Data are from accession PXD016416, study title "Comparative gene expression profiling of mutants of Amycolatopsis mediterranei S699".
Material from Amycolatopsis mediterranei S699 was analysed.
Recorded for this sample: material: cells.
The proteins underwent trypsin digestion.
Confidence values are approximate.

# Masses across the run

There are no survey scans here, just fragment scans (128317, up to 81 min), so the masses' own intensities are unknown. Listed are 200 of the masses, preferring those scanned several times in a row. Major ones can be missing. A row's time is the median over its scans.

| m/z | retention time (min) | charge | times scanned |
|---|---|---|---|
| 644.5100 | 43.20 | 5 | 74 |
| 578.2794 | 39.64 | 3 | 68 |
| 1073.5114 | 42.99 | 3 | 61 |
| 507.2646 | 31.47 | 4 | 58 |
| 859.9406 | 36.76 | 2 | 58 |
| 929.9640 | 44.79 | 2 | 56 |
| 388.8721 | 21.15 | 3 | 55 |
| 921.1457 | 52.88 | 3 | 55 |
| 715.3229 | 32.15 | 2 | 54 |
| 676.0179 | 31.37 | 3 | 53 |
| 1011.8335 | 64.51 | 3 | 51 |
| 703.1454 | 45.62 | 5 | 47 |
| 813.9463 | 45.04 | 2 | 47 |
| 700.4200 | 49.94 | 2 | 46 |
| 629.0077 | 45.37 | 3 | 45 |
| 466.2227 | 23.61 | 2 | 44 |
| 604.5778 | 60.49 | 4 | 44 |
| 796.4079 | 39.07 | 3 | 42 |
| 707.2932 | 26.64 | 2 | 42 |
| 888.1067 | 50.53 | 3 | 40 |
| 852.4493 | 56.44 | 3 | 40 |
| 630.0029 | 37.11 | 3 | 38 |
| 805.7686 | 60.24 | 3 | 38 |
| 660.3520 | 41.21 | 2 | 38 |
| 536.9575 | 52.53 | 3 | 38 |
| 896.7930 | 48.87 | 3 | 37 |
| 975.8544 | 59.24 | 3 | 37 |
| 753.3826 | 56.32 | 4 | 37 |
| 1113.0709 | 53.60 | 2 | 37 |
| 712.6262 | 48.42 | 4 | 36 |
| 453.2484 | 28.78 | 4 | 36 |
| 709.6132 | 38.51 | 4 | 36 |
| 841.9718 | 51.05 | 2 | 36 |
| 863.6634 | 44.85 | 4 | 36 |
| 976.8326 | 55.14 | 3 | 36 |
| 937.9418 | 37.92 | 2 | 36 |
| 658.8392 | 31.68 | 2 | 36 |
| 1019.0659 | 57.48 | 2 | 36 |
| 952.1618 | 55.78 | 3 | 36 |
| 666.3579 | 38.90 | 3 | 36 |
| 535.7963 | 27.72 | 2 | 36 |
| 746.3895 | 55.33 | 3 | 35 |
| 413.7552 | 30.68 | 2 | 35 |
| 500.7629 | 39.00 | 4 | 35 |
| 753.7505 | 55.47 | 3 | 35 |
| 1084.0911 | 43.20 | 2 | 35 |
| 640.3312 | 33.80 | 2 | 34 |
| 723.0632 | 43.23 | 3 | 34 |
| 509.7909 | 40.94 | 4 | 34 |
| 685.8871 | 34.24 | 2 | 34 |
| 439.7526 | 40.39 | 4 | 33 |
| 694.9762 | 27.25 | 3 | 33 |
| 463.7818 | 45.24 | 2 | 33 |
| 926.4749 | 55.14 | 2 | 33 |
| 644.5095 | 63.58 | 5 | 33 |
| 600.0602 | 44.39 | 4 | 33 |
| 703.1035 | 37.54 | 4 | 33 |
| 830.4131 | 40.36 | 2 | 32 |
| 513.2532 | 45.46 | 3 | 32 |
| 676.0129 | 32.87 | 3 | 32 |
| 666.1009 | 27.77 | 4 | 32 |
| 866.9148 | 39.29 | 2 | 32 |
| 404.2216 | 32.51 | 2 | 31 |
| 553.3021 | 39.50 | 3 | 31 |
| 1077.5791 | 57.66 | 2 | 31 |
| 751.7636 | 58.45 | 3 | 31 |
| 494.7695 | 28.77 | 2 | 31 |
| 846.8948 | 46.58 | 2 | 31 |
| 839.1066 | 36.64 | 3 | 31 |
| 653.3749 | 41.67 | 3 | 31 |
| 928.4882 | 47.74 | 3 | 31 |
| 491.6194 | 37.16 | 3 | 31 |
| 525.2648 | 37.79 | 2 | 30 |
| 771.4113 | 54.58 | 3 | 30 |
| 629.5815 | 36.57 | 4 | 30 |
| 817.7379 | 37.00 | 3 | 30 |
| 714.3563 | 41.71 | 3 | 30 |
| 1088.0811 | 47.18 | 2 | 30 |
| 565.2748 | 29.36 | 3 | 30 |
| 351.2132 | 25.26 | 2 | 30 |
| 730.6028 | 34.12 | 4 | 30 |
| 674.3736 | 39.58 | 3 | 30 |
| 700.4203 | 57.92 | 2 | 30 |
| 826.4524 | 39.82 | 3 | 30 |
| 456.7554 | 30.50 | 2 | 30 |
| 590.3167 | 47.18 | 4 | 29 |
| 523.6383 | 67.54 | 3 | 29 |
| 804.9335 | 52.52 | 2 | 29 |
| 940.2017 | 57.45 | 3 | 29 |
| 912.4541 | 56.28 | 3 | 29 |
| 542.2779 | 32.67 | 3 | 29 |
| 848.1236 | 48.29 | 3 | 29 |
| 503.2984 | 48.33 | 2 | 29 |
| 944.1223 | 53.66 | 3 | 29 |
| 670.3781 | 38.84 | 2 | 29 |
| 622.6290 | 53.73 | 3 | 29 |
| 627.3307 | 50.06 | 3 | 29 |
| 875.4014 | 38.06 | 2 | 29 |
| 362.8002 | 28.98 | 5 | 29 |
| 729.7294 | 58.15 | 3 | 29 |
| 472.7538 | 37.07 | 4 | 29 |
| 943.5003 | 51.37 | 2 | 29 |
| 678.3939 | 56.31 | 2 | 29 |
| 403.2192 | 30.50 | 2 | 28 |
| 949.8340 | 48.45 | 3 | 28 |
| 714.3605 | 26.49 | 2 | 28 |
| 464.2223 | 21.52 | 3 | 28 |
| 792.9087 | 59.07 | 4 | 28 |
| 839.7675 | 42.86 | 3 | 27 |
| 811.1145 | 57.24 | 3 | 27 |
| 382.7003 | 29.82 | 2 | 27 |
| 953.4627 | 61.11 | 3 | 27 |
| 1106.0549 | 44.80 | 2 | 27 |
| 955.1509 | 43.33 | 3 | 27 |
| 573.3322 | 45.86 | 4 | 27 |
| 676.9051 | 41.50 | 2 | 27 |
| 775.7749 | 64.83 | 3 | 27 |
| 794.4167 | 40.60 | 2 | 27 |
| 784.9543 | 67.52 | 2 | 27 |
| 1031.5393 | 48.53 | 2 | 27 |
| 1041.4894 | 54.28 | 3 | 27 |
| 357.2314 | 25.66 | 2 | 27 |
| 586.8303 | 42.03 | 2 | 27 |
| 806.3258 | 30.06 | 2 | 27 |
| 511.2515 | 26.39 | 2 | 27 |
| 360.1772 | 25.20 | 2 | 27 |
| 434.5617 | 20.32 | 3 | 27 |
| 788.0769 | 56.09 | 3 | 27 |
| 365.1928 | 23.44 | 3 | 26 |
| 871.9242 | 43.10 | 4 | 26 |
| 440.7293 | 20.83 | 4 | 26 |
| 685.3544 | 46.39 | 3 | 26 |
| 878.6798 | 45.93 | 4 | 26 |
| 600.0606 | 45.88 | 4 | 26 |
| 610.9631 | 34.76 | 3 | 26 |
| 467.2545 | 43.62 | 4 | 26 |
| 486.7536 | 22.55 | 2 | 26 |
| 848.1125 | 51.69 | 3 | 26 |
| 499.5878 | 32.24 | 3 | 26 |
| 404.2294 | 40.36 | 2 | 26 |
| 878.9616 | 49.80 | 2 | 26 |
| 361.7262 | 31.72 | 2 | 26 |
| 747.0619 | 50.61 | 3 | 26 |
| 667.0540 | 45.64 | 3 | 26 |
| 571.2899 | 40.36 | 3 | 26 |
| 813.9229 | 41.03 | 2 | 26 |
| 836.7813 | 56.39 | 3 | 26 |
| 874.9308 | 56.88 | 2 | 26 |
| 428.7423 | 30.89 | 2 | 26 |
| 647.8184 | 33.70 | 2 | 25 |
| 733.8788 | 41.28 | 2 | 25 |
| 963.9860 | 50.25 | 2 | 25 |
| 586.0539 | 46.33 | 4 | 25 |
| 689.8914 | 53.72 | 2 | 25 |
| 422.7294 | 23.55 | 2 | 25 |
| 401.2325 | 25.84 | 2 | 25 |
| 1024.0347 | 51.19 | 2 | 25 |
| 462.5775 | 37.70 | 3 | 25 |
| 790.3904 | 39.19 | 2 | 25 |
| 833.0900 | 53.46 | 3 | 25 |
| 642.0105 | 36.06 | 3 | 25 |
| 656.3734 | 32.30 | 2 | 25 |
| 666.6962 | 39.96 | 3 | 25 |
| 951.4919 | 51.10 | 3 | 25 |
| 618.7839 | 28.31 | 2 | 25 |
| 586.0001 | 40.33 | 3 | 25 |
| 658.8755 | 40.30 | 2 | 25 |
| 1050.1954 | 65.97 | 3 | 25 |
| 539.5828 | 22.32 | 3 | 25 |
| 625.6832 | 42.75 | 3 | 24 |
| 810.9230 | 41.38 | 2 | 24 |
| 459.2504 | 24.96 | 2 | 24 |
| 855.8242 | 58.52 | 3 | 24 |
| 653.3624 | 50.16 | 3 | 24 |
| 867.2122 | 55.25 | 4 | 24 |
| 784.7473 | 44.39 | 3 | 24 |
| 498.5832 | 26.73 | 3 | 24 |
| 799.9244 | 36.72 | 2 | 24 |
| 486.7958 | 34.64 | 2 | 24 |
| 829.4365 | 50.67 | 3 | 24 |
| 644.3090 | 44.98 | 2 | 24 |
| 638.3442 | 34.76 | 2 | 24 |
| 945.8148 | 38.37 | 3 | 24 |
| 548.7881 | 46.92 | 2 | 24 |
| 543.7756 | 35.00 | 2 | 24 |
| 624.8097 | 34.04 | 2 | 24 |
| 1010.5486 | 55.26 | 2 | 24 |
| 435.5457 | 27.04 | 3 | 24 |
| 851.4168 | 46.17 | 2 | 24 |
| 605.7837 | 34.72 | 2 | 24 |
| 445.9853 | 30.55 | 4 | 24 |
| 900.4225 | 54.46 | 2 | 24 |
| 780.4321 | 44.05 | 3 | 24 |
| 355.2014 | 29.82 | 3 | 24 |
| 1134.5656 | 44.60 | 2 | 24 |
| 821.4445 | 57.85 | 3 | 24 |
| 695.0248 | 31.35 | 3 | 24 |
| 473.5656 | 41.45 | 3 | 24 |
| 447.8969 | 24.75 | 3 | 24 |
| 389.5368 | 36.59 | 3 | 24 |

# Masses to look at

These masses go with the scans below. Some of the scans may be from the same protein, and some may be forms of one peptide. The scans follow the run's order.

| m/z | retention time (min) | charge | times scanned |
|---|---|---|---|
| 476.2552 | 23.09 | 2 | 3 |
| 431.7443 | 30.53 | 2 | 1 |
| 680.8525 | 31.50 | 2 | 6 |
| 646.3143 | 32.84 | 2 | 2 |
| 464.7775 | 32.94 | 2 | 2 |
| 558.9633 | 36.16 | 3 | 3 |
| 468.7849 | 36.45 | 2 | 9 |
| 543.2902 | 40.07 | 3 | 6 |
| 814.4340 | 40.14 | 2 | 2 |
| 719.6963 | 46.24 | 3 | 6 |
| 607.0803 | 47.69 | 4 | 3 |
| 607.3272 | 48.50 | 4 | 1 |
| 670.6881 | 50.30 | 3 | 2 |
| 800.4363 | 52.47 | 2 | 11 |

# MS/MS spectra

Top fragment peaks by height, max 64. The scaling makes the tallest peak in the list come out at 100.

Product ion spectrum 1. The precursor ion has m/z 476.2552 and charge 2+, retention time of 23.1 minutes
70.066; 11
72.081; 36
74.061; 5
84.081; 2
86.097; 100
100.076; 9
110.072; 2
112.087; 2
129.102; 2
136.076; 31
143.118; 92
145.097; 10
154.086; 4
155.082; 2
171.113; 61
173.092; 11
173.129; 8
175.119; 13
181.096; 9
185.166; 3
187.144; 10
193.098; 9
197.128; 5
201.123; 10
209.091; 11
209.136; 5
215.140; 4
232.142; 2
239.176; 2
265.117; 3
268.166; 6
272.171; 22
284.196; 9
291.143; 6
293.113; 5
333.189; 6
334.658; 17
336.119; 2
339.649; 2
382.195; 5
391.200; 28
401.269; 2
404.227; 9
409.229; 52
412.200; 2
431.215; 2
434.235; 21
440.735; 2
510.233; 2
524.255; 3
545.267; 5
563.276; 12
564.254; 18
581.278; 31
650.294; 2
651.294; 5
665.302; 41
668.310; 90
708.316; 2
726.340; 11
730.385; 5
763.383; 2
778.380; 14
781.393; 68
Explained peaks: 175.119 y1 | 272.171 y2 | 409.229 y3 | 524.255 y4 | 581.278 y5 | 291.143 y5++ | 668.310 y6 | 334.658 y6++ | 781.393 y7 | 391.200 y7++ | 440.735 y8++ | 171.113 b2 | 284.196 b3 | 564.254 y5-NH3 | 650.294 y6-H2O | 763.383 y7-H2O | 382.195 y7-H2O++ | 143.118 a2 | 173.129 LS-CO internal | 201.123 LS internal | 70.066 Imm-P | 72.081 Imm-V | 86.097 Imm-L/I | 110.072 Imm-H | 112.087 Imm-R-NH3
Best match: AVLSGDHPR, probability 99%
Protein: Phosphoribosylformylglycinamidine cyclo-ligase (purM, A0A9R0P7M2)

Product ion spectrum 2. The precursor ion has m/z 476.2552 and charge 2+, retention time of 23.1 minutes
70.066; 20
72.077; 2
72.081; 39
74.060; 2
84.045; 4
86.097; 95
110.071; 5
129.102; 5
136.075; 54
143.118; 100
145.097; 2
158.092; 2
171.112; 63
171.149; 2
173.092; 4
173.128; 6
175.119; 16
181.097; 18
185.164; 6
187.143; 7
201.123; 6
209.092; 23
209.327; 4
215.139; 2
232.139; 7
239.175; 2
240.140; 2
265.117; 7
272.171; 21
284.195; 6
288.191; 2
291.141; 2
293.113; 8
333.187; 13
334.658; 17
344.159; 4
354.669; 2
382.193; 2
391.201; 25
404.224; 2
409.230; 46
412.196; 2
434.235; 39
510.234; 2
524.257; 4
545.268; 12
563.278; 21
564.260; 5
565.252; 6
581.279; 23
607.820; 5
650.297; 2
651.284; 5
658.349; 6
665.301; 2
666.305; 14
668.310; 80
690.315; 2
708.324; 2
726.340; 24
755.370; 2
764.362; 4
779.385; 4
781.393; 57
The same precursor as scan 1 and at about the same time. The peaks in common include that scan's y3, y4, y5, y5++, y6, y6++, y7 and y7++.
Explained peaks: 175.119 y1 | 272.171 y2 | 409.230 y3 | 524.257 y4 | 581.279 y5 | 291.141 y5++ | 668.310 y6 | 334.658 y6++ | 781.393 y7 | 391.201 y7++ | 171.112 b2 | 284.195 b3 | 158.092 y1-NH3 | 650.297 y6-H2O | 651.284 y6-NH3 | 764.362 y7-NH3 | 382.193 y7-H2O++ | 143.118 a2 | 173.128 LS-CO internal | 201.123 LS internal | 70.066 Imm-P | 72.081 Imm-V | 86.097 Imm-L/I | 110.071 Imm-H
Best match: AVLSGDHPR, probability 99%
Protein: Phosphoribosylformylglycinamidine cyclo-ligase (purM, A0A9R0P7M2)

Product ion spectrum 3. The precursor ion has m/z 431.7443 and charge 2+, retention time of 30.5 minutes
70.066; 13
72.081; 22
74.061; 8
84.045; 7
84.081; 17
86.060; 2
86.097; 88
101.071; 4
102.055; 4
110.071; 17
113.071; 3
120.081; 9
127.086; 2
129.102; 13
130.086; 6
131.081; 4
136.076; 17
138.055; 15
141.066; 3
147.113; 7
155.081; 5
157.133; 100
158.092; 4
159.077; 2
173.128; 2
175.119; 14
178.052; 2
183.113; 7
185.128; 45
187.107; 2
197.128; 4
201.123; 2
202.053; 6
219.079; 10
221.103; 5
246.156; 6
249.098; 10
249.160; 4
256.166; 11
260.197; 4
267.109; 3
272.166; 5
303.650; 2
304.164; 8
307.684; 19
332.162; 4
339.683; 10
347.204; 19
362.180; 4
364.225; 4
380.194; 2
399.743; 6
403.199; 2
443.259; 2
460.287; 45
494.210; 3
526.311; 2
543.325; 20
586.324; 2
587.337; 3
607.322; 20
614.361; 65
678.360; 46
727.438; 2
Explained peaks: 175.119 y1 | 246.156 y2 | 347.204 y3 | 460.287 y4 | 607.322 y5 | 304.164 y5++ | 678.360 y6 | 339.683 y6++ | 185.128 b2 | 256.166 b3 | 403.199 b4 | 158.092 y1-NH3 | 443.259 y4-NH3 | 543.325 y5-CH4SO | 272.166 y5-CH4SO++ | 614.361 y6-CH4SO | 307.684 y6-CH4SO++ | 157.133 a2 | 399.743 prec-CH4SO++ | 219.079 AM[+15.9949] internal | 332.162 LAM[+15.9949] internal | 74.061 Imm-T | 86.097 Imm-L/I
Best match: ALAM[+15.9949]LTAR, probability 99%
Protein: Phosphoribosylformylglycinamidine cyclo-ligase (purM, A0A9R0P7M2)

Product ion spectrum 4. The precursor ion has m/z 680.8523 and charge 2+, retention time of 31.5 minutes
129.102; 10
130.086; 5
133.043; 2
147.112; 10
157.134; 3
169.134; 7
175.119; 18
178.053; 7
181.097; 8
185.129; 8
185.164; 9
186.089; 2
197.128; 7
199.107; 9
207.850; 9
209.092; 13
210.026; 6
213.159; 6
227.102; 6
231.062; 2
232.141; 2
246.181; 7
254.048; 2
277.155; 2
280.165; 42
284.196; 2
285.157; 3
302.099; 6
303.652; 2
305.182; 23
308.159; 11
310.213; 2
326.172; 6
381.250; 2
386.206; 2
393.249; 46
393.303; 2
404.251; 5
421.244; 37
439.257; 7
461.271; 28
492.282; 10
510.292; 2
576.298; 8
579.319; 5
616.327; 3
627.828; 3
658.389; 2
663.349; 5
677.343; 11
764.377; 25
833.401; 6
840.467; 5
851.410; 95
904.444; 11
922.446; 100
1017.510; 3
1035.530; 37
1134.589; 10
Explained peaks: 147.112 y1 | 305.182 y3 | 404.251 y4 | 461.271 y5 | 576.298 y6 | 677.343 y7 | 764.377 y8 | 851.410 y9 | 922.446 y10 | 1035.530 y11 | 1134.589 y12 | 616.327 y13++ | 227.102 b2 | 326.172 b3 | 439.257 b4 | 510.292 b5 | 129.102 y1-H2O | 130.086 y1-NH3 | 833.401 y9-H2O | 904.444 y10-H2O | 209.092 b2-H2O | 308.159 b3-H2O | 421.244 b4-H2O | 492.282 b5-H2O | 579.319 b6-H2O | 199.107 a2 | 157.134 LA-CO internal | 169.134 PV-CO internal | 185.129 LA internal | 185.164 VL-CO internal | 197.128 PV internal | 213.159 VL internal | 284.196 VLA internal | 310.213 PVL internal | 381.250 PVLA internal
Best match: EPVLASSTDGVGTK, probability 99%
Protein: Phosphoribosylformylglycinamidine cyclo-ligase (purM, A0A9R0P7M2)

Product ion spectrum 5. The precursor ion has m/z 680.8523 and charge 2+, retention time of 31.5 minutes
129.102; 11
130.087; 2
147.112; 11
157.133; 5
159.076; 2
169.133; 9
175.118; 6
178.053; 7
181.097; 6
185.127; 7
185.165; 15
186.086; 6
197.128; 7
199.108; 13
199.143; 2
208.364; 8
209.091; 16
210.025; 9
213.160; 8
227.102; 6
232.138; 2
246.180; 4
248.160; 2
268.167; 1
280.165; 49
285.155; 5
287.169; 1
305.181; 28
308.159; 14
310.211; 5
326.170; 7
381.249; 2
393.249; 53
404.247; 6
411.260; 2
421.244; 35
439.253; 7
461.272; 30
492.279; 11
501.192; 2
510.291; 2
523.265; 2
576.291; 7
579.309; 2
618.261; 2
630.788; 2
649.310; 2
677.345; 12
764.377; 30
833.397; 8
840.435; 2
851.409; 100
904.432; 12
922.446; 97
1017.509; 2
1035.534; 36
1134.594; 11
Same precursor as scan 4 and at about the same time. Recurring here: scan 4's y5, y6, y7, y8, y9, y10, y11 and y12.
Explained peaks: 147.112 y1 | 248.160 y2 | 305.181 y3 | 404.247 y4 | 461.272 y5 | 576.291 y6 | 677.345 y7 | 764.377 y8 | 851.409 y9 | 922.446 y10 | 1035.534 y11 | 1134.594 y12 | 227.102 b2 | 326.170 b3 | 439.253 b4 | 510.291 b5 | 129.102 y1-H2O | 130.087 y1-NH3 | 287.169 y3-H2O | 833.397 y9-H2O | 904.432 y10-H2O | 1017.509 y11-H2O | 209.091 b2-H2O | 308.159 b3-H2O | 421.244 b4-H2O | 492.279 b5-H2O | 579.309 b6-H2O | 199.108 a2 | 411.260 a4 | 157.133 LA-CO internal | 159.076 AS internal | 169.133 PV-CO internal | 185.127 LA internal | 185.165 VL-CO internal | 197.128 PV internal | 213.160 VL internal | 310.211 PVL internal | 381.249 PVLA internal
Best match: EPVLASSTDGVGTK, probability 99%
Protein: Phosphoribosylformylglycinamidine cyclo-ligase (purM, A0A9R0P7M2)

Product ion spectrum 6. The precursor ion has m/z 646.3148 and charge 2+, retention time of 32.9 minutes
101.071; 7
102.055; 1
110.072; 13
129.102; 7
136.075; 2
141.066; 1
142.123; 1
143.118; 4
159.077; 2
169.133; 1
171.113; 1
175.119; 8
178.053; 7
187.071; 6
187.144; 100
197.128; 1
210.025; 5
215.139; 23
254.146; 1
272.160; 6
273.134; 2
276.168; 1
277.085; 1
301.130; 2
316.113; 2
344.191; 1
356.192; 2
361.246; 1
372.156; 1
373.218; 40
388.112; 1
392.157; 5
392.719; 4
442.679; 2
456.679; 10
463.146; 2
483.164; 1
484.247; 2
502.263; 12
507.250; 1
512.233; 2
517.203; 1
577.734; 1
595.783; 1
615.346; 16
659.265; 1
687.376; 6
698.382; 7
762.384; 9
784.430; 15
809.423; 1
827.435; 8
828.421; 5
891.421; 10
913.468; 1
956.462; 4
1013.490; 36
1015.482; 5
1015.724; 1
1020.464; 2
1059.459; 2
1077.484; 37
Explained peaks: 175.119 y1 | 276.168 y2 | 373.218 y3 | 502.263 y4 | 615.346 y5 | 762.384 y6 | 891.421 y7 | 1020.464 y8 | 1077.484 y9 | 595.783 y10++ | 215.139 b2 | 272.160 b3 | 356.192 y3-NH3 | 484.247 y4-H2O | 698.382 y6-CH4SO | 956.462 y8-CH4SO | 1013.490 y9-CH4SO | 1059.459 y9-H2O | 197.128 b2-H2O | 254.146 b3-H2O | 512.233 b5-H2O | 659.265 b6-H2O | 187.144 a2 | 143.118 LG-CO internal | 159.077 GE-CO internal | 171.113 LG internal | 187.071 GE internal | 277.085 EM[+15.9949] internal | 316.113 GEE internal | 463.146 GEEM[+15.9949] internal | 102.055 Imm-E
Best match: TLGEEM[+15.9949]LEPTR, probability 99%
Protein: Phosphoribosylformylglycinamidine cyclo-ligase (purM, A0A9R0P7M2)

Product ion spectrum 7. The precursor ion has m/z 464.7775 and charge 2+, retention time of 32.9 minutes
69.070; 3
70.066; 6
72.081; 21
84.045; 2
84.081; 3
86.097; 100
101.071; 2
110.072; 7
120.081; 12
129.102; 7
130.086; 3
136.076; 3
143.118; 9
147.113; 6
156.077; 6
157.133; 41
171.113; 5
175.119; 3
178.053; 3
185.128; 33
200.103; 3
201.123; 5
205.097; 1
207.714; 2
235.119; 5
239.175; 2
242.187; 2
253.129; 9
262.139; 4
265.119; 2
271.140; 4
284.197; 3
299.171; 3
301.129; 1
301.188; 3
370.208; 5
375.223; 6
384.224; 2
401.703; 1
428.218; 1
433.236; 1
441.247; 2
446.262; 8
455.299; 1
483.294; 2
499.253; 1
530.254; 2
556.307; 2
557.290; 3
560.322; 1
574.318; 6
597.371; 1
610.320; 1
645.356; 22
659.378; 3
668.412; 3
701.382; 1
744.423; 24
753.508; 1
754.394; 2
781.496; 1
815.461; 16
Explained peaks: 147.113 y1 | 262.139 y2 | 375.223 y3 | 446.262 y4 | 574.318 y5 | 645.356 y6 | 744.423 y7 | 815.461 y8 | 185.128 b2 | 284.197 b3 | 483.294 b5 | 129.102 y1-H2O | 130.086 y1-NH3 | 556.307 y5-H2O | 557.290 y5-NH3 | 157.133 a2 | 455.299 a5 | 143.118 AV-CO internal | 171.113 AV internal | 200.103 AQ internal | 271.140 AQA internal | 299.171 VAQ internal | 370.208 AVAQ internal | 384.224 AQAL internal | 72.081 Imm-V | 84.045 Imm-Q-NH3 | 84.081 Imm-K-NH3 | 86.097 Imm-L/I | 101.071 Imm-Q
Best match: IAVAQALDK, probability 99%
Protein: Phosphoribosylformylglycinamidine cyclo-ligase (purM, A0A9R0P7M2)

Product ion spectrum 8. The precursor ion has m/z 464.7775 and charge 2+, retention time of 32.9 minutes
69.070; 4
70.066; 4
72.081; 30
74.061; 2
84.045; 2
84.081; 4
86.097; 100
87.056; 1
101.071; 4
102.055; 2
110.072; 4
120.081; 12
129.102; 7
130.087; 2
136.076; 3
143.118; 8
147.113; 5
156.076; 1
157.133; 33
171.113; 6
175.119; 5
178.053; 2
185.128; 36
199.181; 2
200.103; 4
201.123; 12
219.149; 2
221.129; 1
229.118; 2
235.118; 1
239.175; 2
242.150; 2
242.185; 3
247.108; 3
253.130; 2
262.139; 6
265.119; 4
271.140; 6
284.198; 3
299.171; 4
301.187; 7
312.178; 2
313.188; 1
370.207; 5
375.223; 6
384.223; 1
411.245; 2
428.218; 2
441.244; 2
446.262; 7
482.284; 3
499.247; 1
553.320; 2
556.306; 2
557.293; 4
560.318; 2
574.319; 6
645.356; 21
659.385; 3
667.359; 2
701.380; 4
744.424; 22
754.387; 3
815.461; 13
Same precursor as scan 7 and at about the same time. Recurring here: scan 7's y1, y2, y3, y4, y5, y6, y7 and y8.
Explained peaks: 147.113 y1 | 262.139 y2 | 375.223 y3 | 446.262 y4 | 574.319 y5 | 645.356 y6 | 744.424 y7 | 815.461 y8 | 185.128 b2 | 284.198 b3 | 129.102 y1-H2O | 130.087 y1-NH3 | 556.306 y5-H2O | 557.293 y5-NH3 | 157.133 a2 | 143.118 AV-CO internal | 171.113 AV internal | 200.103 AQ internal | 201.123 LD-CO internal | 229.118 LD internal | 242.150 AVA internal | 271.140 AQA internal | 299.171 VAQ internal | 313.188 QAL internal | 370.207 AVAQ internal | 384.223 AQAL internal | 72.081 Imm-V | 84.045 Imm-Q-NH3 | 84.081 Imm-K-NH3 | 86.097 Imm-L/I | 101.071 Imm-Q
Best match: IAVAQALDK, probability 99%
Protein: Phosphoribosylformylglycinamidine cyclo-ligase (purM, A0A9R0P7M2)
Likely interfering peptide: EYVFTSNAAVHR (3+, m/z 465.23): 175.119 y1 | 312.178 y2 | 411.245 y3 | 482.284 y4 | 553.320 y5 | 667.359 y6

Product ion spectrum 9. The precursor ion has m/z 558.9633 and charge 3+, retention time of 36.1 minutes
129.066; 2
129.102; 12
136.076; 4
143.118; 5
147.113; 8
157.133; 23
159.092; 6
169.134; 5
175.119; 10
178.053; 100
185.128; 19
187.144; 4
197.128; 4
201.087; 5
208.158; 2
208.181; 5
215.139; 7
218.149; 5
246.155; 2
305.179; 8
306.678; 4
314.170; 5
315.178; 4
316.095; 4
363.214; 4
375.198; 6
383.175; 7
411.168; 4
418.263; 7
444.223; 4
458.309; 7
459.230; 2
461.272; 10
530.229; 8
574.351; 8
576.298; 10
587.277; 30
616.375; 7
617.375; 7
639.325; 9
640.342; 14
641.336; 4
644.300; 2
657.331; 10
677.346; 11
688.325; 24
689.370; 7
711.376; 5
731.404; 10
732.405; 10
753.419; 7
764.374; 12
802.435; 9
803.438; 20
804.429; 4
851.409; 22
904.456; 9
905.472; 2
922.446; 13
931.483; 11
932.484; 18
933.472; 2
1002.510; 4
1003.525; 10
Against scan 4, the neutral mass is about 314.18 Da heavier. The peaks in common include scan 4's y1, y3, y5, y6, y7, y8, y9 and y10. Moved by the same mass: scan 4's b3 to 640.342 (b5 here), b4 to 753.419 (b6 here).
Explained peaks: 147.113 y1 | 305.179 y3 | 461.272 y5 | 576.298 y6 | 677.346 y7 | 764.374 y8 | 851.409 y9 | 922.446 y10 | 315.178 b2 | 444.223 b3 | 640.342 b5 | 753.419 b6 | 129.102 y1-H2O | 159.092 Imm-W
Best match: WKEPVLASSTDGVGTK, probability 99%
Protein: Phosphoribosylformylglycinamidine cyclo-ligase (purM, A0A9R0P7M2)

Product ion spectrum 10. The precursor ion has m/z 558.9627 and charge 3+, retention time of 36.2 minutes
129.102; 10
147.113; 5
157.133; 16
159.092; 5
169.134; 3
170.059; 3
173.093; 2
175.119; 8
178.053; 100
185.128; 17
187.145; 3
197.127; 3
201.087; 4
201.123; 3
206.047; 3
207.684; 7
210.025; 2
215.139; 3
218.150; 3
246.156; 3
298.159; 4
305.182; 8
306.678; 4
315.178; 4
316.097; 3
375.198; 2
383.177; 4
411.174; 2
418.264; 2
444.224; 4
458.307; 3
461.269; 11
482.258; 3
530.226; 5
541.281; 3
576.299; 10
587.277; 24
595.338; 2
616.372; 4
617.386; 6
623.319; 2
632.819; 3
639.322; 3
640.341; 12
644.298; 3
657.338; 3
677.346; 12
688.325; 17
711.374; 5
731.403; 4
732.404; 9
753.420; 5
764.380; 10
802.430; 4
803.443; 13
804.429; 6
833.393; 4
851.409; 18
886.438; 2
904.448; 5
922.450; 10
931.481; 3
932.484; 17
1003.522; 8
Same precursor as scan 9 and at about the same time. Recurring here: that scan's y1, y3, y5, y6, y7, y8, y9 and y10.
Explained peaks: 147.113 y1 | 305.182 y3 | 461.269 y5 | 576.299 y6 | 677.346 y7 | 764.380 y8 | 851.409 y9 | 922.450 y10 | 315.178 b2 | 444.224 b3 | 541.281 b4 | 640.341 b5 | 753.420 b6 | 129.102 y1-H2O | 833.393 y9-H2O | 904.448 y10-H2O | 298.159 b2-NH3 | 623.319 b5-NH3 | 159.092 Imm-W
Best match: WKEPVLASSTDGVGTK, probability 99%
Protein: Phosphoribosylformylglycinamidine cyclo-ligase (purM, A0A9R0P7M2)

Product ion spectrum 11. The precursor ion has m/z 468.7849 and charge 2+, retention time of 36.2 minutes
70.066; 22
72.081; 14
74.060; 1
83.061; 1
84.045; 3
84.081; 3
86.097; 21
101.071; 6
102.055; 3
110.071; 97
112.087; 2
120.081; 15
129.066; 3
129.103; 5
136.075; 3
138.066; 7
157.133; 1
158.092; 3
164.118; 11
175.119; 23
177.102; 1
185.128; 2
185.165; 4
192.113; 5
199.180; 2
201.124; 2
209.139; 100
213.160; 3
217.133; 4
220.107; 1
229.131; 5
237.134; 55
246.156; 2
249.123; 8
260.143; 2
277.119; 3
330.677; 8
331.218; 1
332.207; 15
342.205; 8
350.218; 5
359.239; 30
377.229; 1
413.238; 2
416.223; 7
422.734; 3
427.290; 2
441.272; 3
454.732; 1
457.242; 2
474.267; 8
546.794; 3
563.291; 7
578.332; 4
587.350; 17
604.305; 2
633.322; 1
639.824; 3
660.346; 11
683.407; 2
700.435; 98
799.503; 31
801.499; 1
Explained peaks: 175.119 y1 | 246.156 y2 | 359.239 y3 | 474.267 y4 | 587.350 y5 | 700.435 y6 | 799.503 y7 | 237.134 b2 | 350.218 b3 | 578.332 b5 | 158.092 y1-NH3 | 229.131 y2-NH3 | 457.242 y4-NH3 | 683.407 y6-NH3 | 342.205 y6-NH3++ | 332.207 b3-H2O | 209.139 a2 | 157.133 IA-CO internal | 185.128 IA internal | 185.165 VL-CO internal | 213.160 VL internal | 413.238 LDIA internal | 441.272 VLLD internal | 72.081 Imm-V | 86.097 Imm-L/I | 110.071 Imm-H | 112.087 Imm-R-NH3
Best match: HVLLDIAR, probability 99%
Protein: Phosphoribosylformylglycinamidine cyclo-ligase (purM, A0A9R0P7M2)

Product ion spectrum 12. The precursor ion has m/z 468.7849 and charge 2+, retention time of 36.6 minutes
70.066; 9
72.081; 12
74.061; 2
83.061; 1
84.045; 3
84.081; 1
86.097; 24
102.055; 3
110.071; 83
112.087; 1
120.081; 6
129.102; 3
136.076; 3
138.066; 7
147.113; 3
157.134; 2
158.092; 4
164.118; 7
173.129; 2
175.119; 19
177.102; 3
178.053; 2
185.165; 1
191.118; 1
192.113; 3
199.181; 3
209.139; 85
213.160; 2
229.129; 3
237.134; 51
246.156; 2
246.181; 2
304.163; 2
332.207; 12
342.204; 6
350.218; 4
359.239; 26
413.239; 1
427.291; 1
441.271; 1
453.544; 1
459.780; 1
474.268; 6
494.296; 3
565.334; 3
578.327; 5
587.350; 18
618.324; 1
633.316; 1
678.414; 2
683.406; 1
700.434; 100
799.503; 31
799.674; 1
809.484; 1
Same precursor as scan 11 and at about the same time. The peaks in common include that scan's b5, y1, y2, y3, y4, y5, y6 and y7.
Explained peaks: 175.119 y1 | 246.156 y2 | 359.239 y3 | 474.268 y4 | 587.350 y5 | 700.434 y6 | 799.503 y7 | 237.134 b2 | 350.218 b3 | 578.327 b5 | 158.092 y1-NH3 | 229.129 y2-NH3 | 683.406 y6-NH3 | 342.204 y6-NH3++ | 332.207 b3-H2O | 209.139 a2 | 459.780 prec-H2O++ | 185.165 VL-CO internal | 213.160 VL internal | 413.239 LDIA internal | 441.271 VLLD internal | 72.081 Imm-V | 86.097 Imm-L/I | 110.071 Imm-H | 112.087 Imm-R-NH3
Best match: HVLLDIAR, probability 99%
Protein: Phosphoribosylformylglycinamidine cyclo-ligase (purM, A0A9R0P7M2)

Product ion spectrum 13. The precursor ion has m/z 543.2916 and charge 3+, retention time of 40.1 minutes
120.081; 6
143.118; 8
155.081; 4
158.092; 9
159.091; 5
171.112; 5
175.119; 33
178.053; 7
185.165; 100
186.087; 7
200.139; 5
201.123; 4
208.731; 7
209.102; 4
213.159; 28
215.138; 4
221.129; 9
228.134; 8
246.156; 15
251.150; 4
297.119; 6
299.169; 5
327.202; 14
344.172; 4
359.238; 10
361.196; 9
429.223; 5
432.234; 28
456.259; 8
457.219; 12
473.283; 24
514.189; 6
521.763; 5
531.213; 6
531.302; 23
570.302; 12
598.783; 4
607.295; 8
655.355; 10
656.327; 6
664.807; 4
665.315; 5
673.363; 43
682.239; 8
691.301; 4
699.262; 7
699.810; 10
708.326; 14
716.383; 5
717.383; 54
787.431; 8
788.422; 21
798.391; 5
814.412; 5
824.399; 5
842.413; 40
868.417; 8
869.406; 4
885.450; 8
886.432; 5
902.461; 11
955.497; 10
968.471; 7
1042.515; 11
Explained peaks: 175.119 y1 | 246.156 y2 | 359.238 y3 | 473.283 y4 | 673.363 y6 | 457.219 b4 | 570.302 b5 | 842.413 b9 | 955.497 b10 | 158.092 y1-NH3 | 456.259 y4-NH3 | 655.355 y6-H2O | 824.399 b9-H2O | 221.129 a2 | 429.223 a4 | 228.134 GGL internal | 299.169 ANL internal | 120.081 Imm-F
Best match: TFAHITGGGLEANLAR, probability 99%
Protein: Phosphoribosylformylglycinamidine cyclo-ligase (purM, A0A9R0P7M2)

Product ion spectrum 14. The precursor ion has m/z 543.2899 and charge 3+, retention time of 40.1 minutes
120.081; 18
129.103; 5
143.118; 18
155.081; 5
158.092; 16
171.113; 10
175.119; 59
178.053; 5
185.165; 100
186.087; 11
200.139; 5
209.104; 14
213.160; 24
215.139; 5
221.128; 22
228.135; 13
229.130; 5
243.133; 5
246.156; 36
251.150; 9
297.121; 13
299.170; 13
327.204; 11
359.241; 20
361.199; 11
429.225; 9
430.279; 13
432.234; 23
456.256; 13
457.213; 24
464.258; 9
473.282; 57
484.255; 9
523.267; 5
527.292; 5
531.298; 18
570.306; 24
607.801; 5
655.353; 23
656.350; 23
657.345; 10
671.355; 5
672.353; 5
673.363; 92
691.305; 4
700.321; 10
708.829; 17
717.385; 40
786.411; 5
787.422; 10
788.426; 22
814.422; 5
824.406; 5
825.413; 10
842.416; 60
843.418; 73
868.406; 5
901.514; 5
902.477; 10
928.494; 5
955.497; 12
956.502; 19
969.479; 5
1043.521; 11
Same precursor as scan 13 and at about the same time. Recurring here: that scan's b5, b9, b10, y1, y2, y3, y4 and y6.
Explained peaks: 175.119 y1 | 246.156 y2 | 359.241 y3 | 473.282 y4 | 673.363 y6 | 457.213 b4 | 570.306 b5 | 671.355 b6 | 842.416 b9 | 955.497 b10 | 158.092 y1-NH3 | 229.130 y2-NH3 | 456.256 y4-NH3 | 527.292 y5-NH3 | 655.353 y6-H2O | 824.406 b9-H2O | 221.128 a2 | 429.225 a4 | 814.422 a9 | 143.118 GL-CO internal | 171.113 GL internal | 186.087 AN internal | 200.139 NL-CO internal | 209.104 AH internal | 215.139 IT internal | 228.135 NL internal | 243.133 LE internal | 251.150 HI internal | 299.170 ANL internal | 120.081 Imm-F
Best match: TFAHITGGGLEANLAR, probability 99%
Protein: Phosphoribosylformylglycinamidine cyclo-ligase (purM, A0A9R0P7M2)

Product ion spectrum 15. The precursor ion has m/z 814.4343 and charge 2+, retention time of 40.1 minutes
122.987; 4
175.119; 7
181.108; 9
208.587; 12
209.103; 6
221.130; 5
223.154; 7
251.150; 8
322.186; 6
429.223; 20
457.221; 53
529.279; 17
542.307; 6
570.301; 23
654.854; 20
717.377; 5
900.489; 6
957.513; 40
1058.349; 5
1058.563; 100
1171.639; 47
Same neutral mass as scan 13, at another charge and at about the same time. Recurring here: that scan's b4, b5 and y1.
Explained peaks: 175.119 y1 | 900.489 y9 | 957.513 y10 | 1058.563 y11 | 1171.639 y12 | 654.854 y13++ | 457.221 b4 | 570.301 b5 | 221.130 a2 | 429.223 a4 | 542.307 a5 | 181.108 AH-CO internal | 209.103 AH internal | 223.154 HI-CO internal | 251.150 HI internal | 322.186 AHI internal
Best match: TFAHITGGGLEANLAR, probability 90%
Protein: Phosphoribosylformylglycinamidine cyclo-ligase (purM, A0A9R0P7M2)

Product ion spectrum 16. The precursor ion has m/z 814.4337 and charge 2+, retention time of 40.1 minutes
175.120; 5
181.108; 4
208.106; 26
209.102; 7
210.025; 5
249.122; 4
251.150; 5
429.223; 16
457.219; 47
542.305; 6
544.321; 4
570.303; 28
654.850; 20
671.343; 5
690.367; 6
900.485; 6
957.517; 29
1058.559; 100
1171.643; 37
Same neutral mass as scan 13, at another charge and at about the same time. Shared peaks include scan 13's b4, b5 and y1.
Explained peaks: 175.120 y1 | 544.321 y5 | 900.485 y9 | 957.517 y10 | 1058.559 y11 | 1171.643 y12 | 654.850 y13++ | 690.367 y14++ | 249.122 b2 | 457.219 b4 | 570.303 b5 | 671.343 b6 | 429.223 a4 | 542.305 a5 | 181.108 AH-CO internal | 209.102 AH internal | 251.150 HI internal
Best match: TFAHITGGGLEANLAR, probability 99%
Protein: Phosphoribosylformylglycinamidine cyclo-ligase (purM, A0A9R0P7M2)

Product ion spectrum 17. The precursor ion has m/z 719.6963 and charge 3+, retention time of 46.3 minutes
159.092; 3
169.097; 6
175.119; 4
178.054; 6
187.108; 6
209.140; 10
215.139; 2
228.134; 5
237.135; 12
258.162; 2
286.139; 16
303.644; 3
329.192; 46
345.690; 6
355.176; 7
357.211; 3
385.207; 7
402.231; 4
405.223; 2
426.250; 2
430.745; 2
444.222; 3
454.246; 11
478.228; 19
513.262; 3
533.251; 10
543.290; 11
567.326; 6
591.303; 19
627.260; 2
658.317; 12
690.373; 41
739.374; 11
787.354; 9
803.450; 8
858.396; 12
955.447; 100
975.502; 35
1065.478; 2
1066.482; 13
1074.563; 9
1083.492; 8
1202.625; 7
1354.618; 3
Explained peaks: 175.119 y1 | 329.192 y3 | 444.222 y4 | 543.290 y5 | 658.317 y6 | 787.354 y7 | 858.396 y8 | 955.447 y9 | 478.228 y9++ | 1083.492 y10 | 1354.618 y13 | 237.135 b2 | 405.223 b4 | 591.303 b5 | 690.373 b6 | 345.690 b6++ | 803.450 b7 | 402.231 b7++ | 430.745 b8++ | 975.502 b9 | 1074.563 b10 | 1202.625 b11 | 1066.482 y10-NH3 | 533.251 y10-H2O++ | 209.140 a2 | 169.097 PA internal | 228.134 VQ internal | 286.139 LGD internal | 355.176 PAW internal | 385.207 VLGD internal | 454.246 VPAW internal | 567.326 PAWVL internal | 627.260 PAEDVD internal | 159.092 Imm-W
Best match: HVPAWVLGDVQPAEDVDGPR, probability 99%
Protein: Phosphoribosylformylglycinamidine cyclo-ligase (purM, A0A9R0P7M2)

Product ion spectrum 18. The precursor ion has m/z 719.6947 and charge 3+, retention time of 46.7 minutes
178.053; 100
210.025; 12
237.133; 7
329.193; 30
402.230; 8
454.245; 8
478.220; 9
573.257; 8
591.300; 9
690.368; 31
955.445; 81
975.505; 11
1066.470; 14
The same precursor as scan 17 and at about the same time. The peaks in common include scan 17's b2, b5, b6, b7++, b9, y3, y9 and y9++.
Explained peaks: 329.193 y3 | 955.445 y9 | 478.220 y9++ | 237.133 b2 | 591.300 b5 | 690.368 b6 | 402.230 b7++ | 975.505 b9 | 1066.470 y10-NH3 | 454.245 VPAW internal
Best match: HVPAWVLGDVQPAEDVDGPR, probability 90%
Protein: Phosphoribosylformylglycinamidine cyclo-ligase (purM, A0A9R0P7M2)

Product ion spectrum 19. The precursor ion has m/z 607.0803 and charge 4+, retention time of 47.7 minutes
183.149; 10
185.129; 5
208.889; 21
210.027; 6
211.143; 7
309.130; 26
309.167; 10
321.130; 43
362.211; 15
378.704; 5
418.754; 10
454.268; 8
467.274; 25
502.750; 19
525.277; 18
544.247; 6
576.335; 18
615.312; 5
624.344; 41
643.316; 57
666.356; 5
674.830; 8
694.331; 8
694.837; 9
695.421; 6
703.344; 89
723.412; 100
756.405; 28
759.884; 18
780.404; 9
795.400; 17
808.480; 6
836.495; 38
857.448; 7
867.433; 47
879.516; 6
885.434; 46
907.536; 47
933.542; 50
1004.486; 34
Explained peaks: 666.356 y6 | 780.404 y7 | 867.433 y8 | 1004.486 y9 | 502.750 y9++ | 674.830 y13++ | 703.344 y14++ | 759.884 y15++ | 795.400 y16++ | 525.277 b5 | 624.344 b6 | 723.412 b7 | 362.211 b7++ | 836.495 b8 | 418.754 b8++ | 907.536 b9 | 454.268 b9++ | 694.331 y14-H2O++ | 694.837 y14-NH3++ | 695.421 a7 | 185.129 LA internal
Best match: VRPGDVVLALGSSGLHSNGYSLAR, probability 90%
Protein: Phosphoribosylformylglycinamidine cyclo-ligase (purM, A0A9R0P7M2)

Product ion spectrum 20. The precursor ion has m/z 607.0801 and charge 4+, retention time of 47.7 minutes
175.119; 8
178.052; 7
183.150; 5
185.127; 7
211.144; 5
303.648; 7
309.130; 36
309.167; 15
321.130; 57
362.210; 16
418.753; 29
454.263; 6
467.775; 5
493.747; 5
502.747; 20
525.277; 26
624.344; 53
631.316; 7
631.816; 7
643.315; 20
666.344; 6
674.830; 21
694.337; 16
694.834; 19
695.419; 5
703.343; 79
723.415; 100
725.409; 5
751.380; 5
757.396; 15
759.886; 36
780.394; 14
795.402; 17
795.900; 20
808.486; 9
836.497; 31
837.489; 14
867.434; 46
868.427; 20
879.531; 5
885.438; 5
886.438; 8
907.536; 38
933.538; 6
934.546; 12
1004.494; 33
Same precursor as scan 19 and at about the same time. Shared peaks include that scan's y7, y8, y9, y9++, y13++, y14++, y15++ and y16++.
Explained peaks: 175.119 y1 | 780.394 y7 | 867.434 y8 | 1004.494 y9 | 502.747 y9++ | 631.316 y12++ | 674.830 y13++ | 703.343 y14++ | 759.886 y15++ | 795.402 y16++ | 525.277 b5 | 624.344 b6 | 723.415 b7 | 362.210 b7++ | 836.497 b8 | 418.753 b8++ | 907.536 b9 | 493.747 y9-H2O++ | 694.337 y14-H2O++ | 694.834 y14-NH3++ | 751.380 y15-NH3++ | 695.419 a7 | 185.127 LA internal | 631.816 y12++ isotope | 795.900 y16++ isotope
Best match: VRPGDVVLALGSSGLHSNGYSLAR, probability 99%
Protein: Phosphoribosylformylglycinamidine cyclo-ligase (purM, A0A9R0P7M2)

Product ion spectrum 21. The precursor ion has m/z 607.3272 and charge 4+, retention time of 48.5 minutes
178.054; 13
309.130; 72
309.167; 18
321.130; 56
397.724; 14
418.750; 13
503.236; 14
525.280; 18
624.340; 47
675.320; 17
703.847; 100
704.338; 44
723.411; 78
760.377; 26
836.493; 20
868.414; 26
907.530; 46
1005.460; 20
Against scan 19, this peptide measures about 0.99 Da heavier. Shared peaks include scan 19's b5, b6, b7, b8, b8++ and b9. Shifted by that mass, divided by the ion's charge: that scan's y8 to 868.414, y9 to 1005.460, y9++ to 503.236, y13++ to 675.320, y15++ to 760.377.
Explained peaks: 868.414 y8 | 1005.460 y9 | 503.236 y9++ | 675.320 y13++ | 760.377 y15++ | 525.280 b5 | 624.340 b6 | 723.411 b7 | 836.493 b8 | 418.750 b8++ | 907.530 b9
Best match: VRPGDVVLALGSSGLHSN[+0.9840]GYSLAR, probability 75%
Protein: Phosphoribosylformylglycinamidine cyclo-ligase (purM, A0A9R0P7M2), if the peptide is right

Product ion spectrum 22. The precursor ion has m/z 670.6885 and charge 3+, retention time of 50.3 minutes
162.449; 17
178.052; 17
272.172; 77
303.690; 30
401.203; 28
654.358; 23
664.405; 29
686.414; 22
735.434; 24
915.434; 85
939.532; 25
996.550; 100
Explained peaks: 664.405 y6 | 735.434 y7 | 939.532 y9 | 996.550 y10 | 654.358 b6 | 401.203 b7++ | 915.434 b9
Best match: ATRPEVM[+15.9949]GGVGGFAGLFSLK, probability 90%
Protein: Phosphoribosylformylglycinamidine cyclo-ligase (purM, A0A9R0P7M2)

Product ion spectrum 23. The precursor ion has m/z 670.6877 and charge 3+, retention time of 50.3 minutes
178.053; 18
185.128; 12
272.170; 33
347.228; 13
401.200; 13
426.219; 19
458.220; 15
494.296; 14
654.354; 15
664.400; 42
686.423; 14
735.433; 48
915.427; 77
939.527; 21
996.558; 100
The same precursor as scan 22 and at about the same time. Shared peaks include scan 22's b6, b7++, b9, y6, y7, y9 and y10.
Explained peaks: 347.228 y3 | 494.296 y4 | 664.400 y6 | 735.433 y7 | 939.527 y9 | 996.558 y10 | 654.354 b6 | 401.200 b7++ | 915.427 b9 | 458.220 b9++
Best match: ATRPEVM[+15.9949]GGVGGFAGLFSLK, probability 90%
Protein: Phosphoribosylformylglycinamidine cyclo-ligase (purM, A0A9R0P7M2)

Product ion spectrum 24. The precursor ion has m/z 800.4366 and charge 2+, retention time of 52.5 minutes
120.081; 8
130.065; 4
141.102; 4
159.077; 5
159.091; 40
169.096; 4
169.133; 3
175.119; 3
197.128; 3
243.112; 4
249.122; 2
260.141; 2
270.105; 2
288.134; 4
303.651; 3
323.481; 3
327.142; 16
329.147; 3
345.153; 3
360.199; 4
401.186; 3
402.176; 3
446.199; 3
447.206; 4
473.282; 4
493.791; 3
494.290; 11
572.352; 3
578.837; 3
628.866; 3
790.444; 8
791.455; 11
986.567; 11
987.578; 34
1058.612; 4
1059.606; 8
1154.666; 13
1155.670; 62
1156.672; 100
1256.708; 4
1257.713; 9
Explained peaks: 175.119 y1 | 360.199 y3 | 473.282 y4 | 572.352 y5 | 790.444 y7 | 986.567 y9 | 493.791 y9++ | 1154.666 y11 | 159.077 b2 | 345.153 b3 | 446.199 b4 | 327.142 b3-H2O | 120.081 Imm-F | 159.091 Imm-W
Best match: GTWTPAPVFAVIGQR, probability 99%
Protein: Phosphoribosylformylglycinamidine cyclo-ligase (purM, A0A9R0P7M2)

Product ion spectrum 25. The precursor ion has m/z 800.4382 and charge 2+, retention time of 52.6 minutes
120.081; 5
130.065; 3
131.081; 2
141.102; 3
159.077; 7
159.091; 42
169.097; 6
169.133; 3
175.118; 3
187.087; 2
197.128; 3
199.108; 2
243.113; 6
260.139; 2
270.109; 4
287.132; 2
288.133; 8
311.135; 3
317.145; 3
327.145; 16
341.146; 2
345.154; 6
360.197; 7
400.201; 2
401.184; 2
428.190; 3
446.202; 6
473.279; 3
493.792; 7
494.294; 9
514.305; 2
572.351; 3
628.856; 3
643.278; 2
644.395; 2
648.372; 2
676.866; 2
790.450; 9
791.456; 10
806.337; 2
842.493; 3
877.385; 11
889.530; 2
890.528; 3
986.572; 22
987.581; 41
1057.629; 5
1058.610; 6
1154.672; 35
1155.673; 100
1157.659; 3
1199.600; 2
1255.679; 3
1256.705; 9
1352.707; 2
The same precursor as scan 24 and at about the same time. Recurring here: scan 24's y1, y3, y4, y5, y7, y9, y9++ and y11.
Explained peaks: 175.118 y1 | 360.197 y3 | 473.279 y4 | 572.351 y5 | 790.450 y7 | 889.530 y8 | 986.572 y9 | 493.792 y9++ | 1057.629 y10 | 1154.672 y11 | 159.077 b2 | 345.154 b3 | 446.202 b4 | 327.145 b3-H2O | 428.190 b4-H2O | 131.081 a2 | 514.305 PVFAV internal | 120.081 Imm-F | 159.091 Imm-W
Best match: GTWTPAPVFAVIGQR, probability 99%
Protein: Phosphoribosylformylglycinamidine cyclo-ligase (purM, A0A9R0P7M2)

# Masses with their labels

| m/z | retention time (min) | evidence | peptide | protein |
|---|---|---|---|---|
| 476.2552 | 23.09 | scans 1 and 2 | AVLSGDHPR | purM |
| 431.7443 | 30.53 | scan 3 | ALAM[+15.9949]LTAR | purM |
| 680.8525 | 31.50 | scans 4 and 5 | EPVLASSTDGVGTK | purM |
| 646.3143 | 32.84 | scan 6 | TLGEEM[+15.9949]LEPTR | purM |
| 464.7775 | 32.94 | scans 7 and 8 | IAVAQALDK | purM |
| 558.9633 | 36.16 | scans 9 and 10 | WKEPVLASSTDGVGTK | purM |
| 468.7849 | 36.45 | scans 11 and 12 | HVLLDIAR | purM |
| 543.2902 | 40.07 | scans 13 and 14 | TFAHITGGGLEANLAR | purM |
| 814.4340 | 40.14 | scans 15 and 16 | TFAHITGGGLEANLAR | purM |
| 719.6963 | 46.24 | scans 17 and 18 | HVPAWVLGDVQPAEDVDGPR | purM |
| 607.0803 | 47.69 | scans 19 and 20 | VRPGDVVLALGSSGLHSNGYSLAR | purM |
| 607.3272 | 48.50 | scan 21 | VRPGDVVLALGSSGLHSN[+0.9840]GYSLAR (uncertain) | purM, if the peptide is right |
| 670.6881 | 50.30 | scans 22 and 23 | ATRPEVM[+15.9949]GGVGGFAGLFSLK | purM |
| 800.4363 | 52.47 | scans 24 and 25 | GTWTPAPVFAVIGQR | purM |

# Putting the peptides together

- Scans 1, 2, 3, 4, 5, 6, 7, 8, 9, 10, 11, 12, 13, 14, 15, 16, 17, 18, 19, 20, 22, 23, 24 and 25: 12 peptides of Phosphoribosylformylglycinamidine cyclo-ligase (purM, A0A9R0P7M2). These scans cover residues 33-52, 56-80, 176-207, 220-230, 247-262, 275-289 and 319-355 of its 356 residues. Scan 21 may belong here too.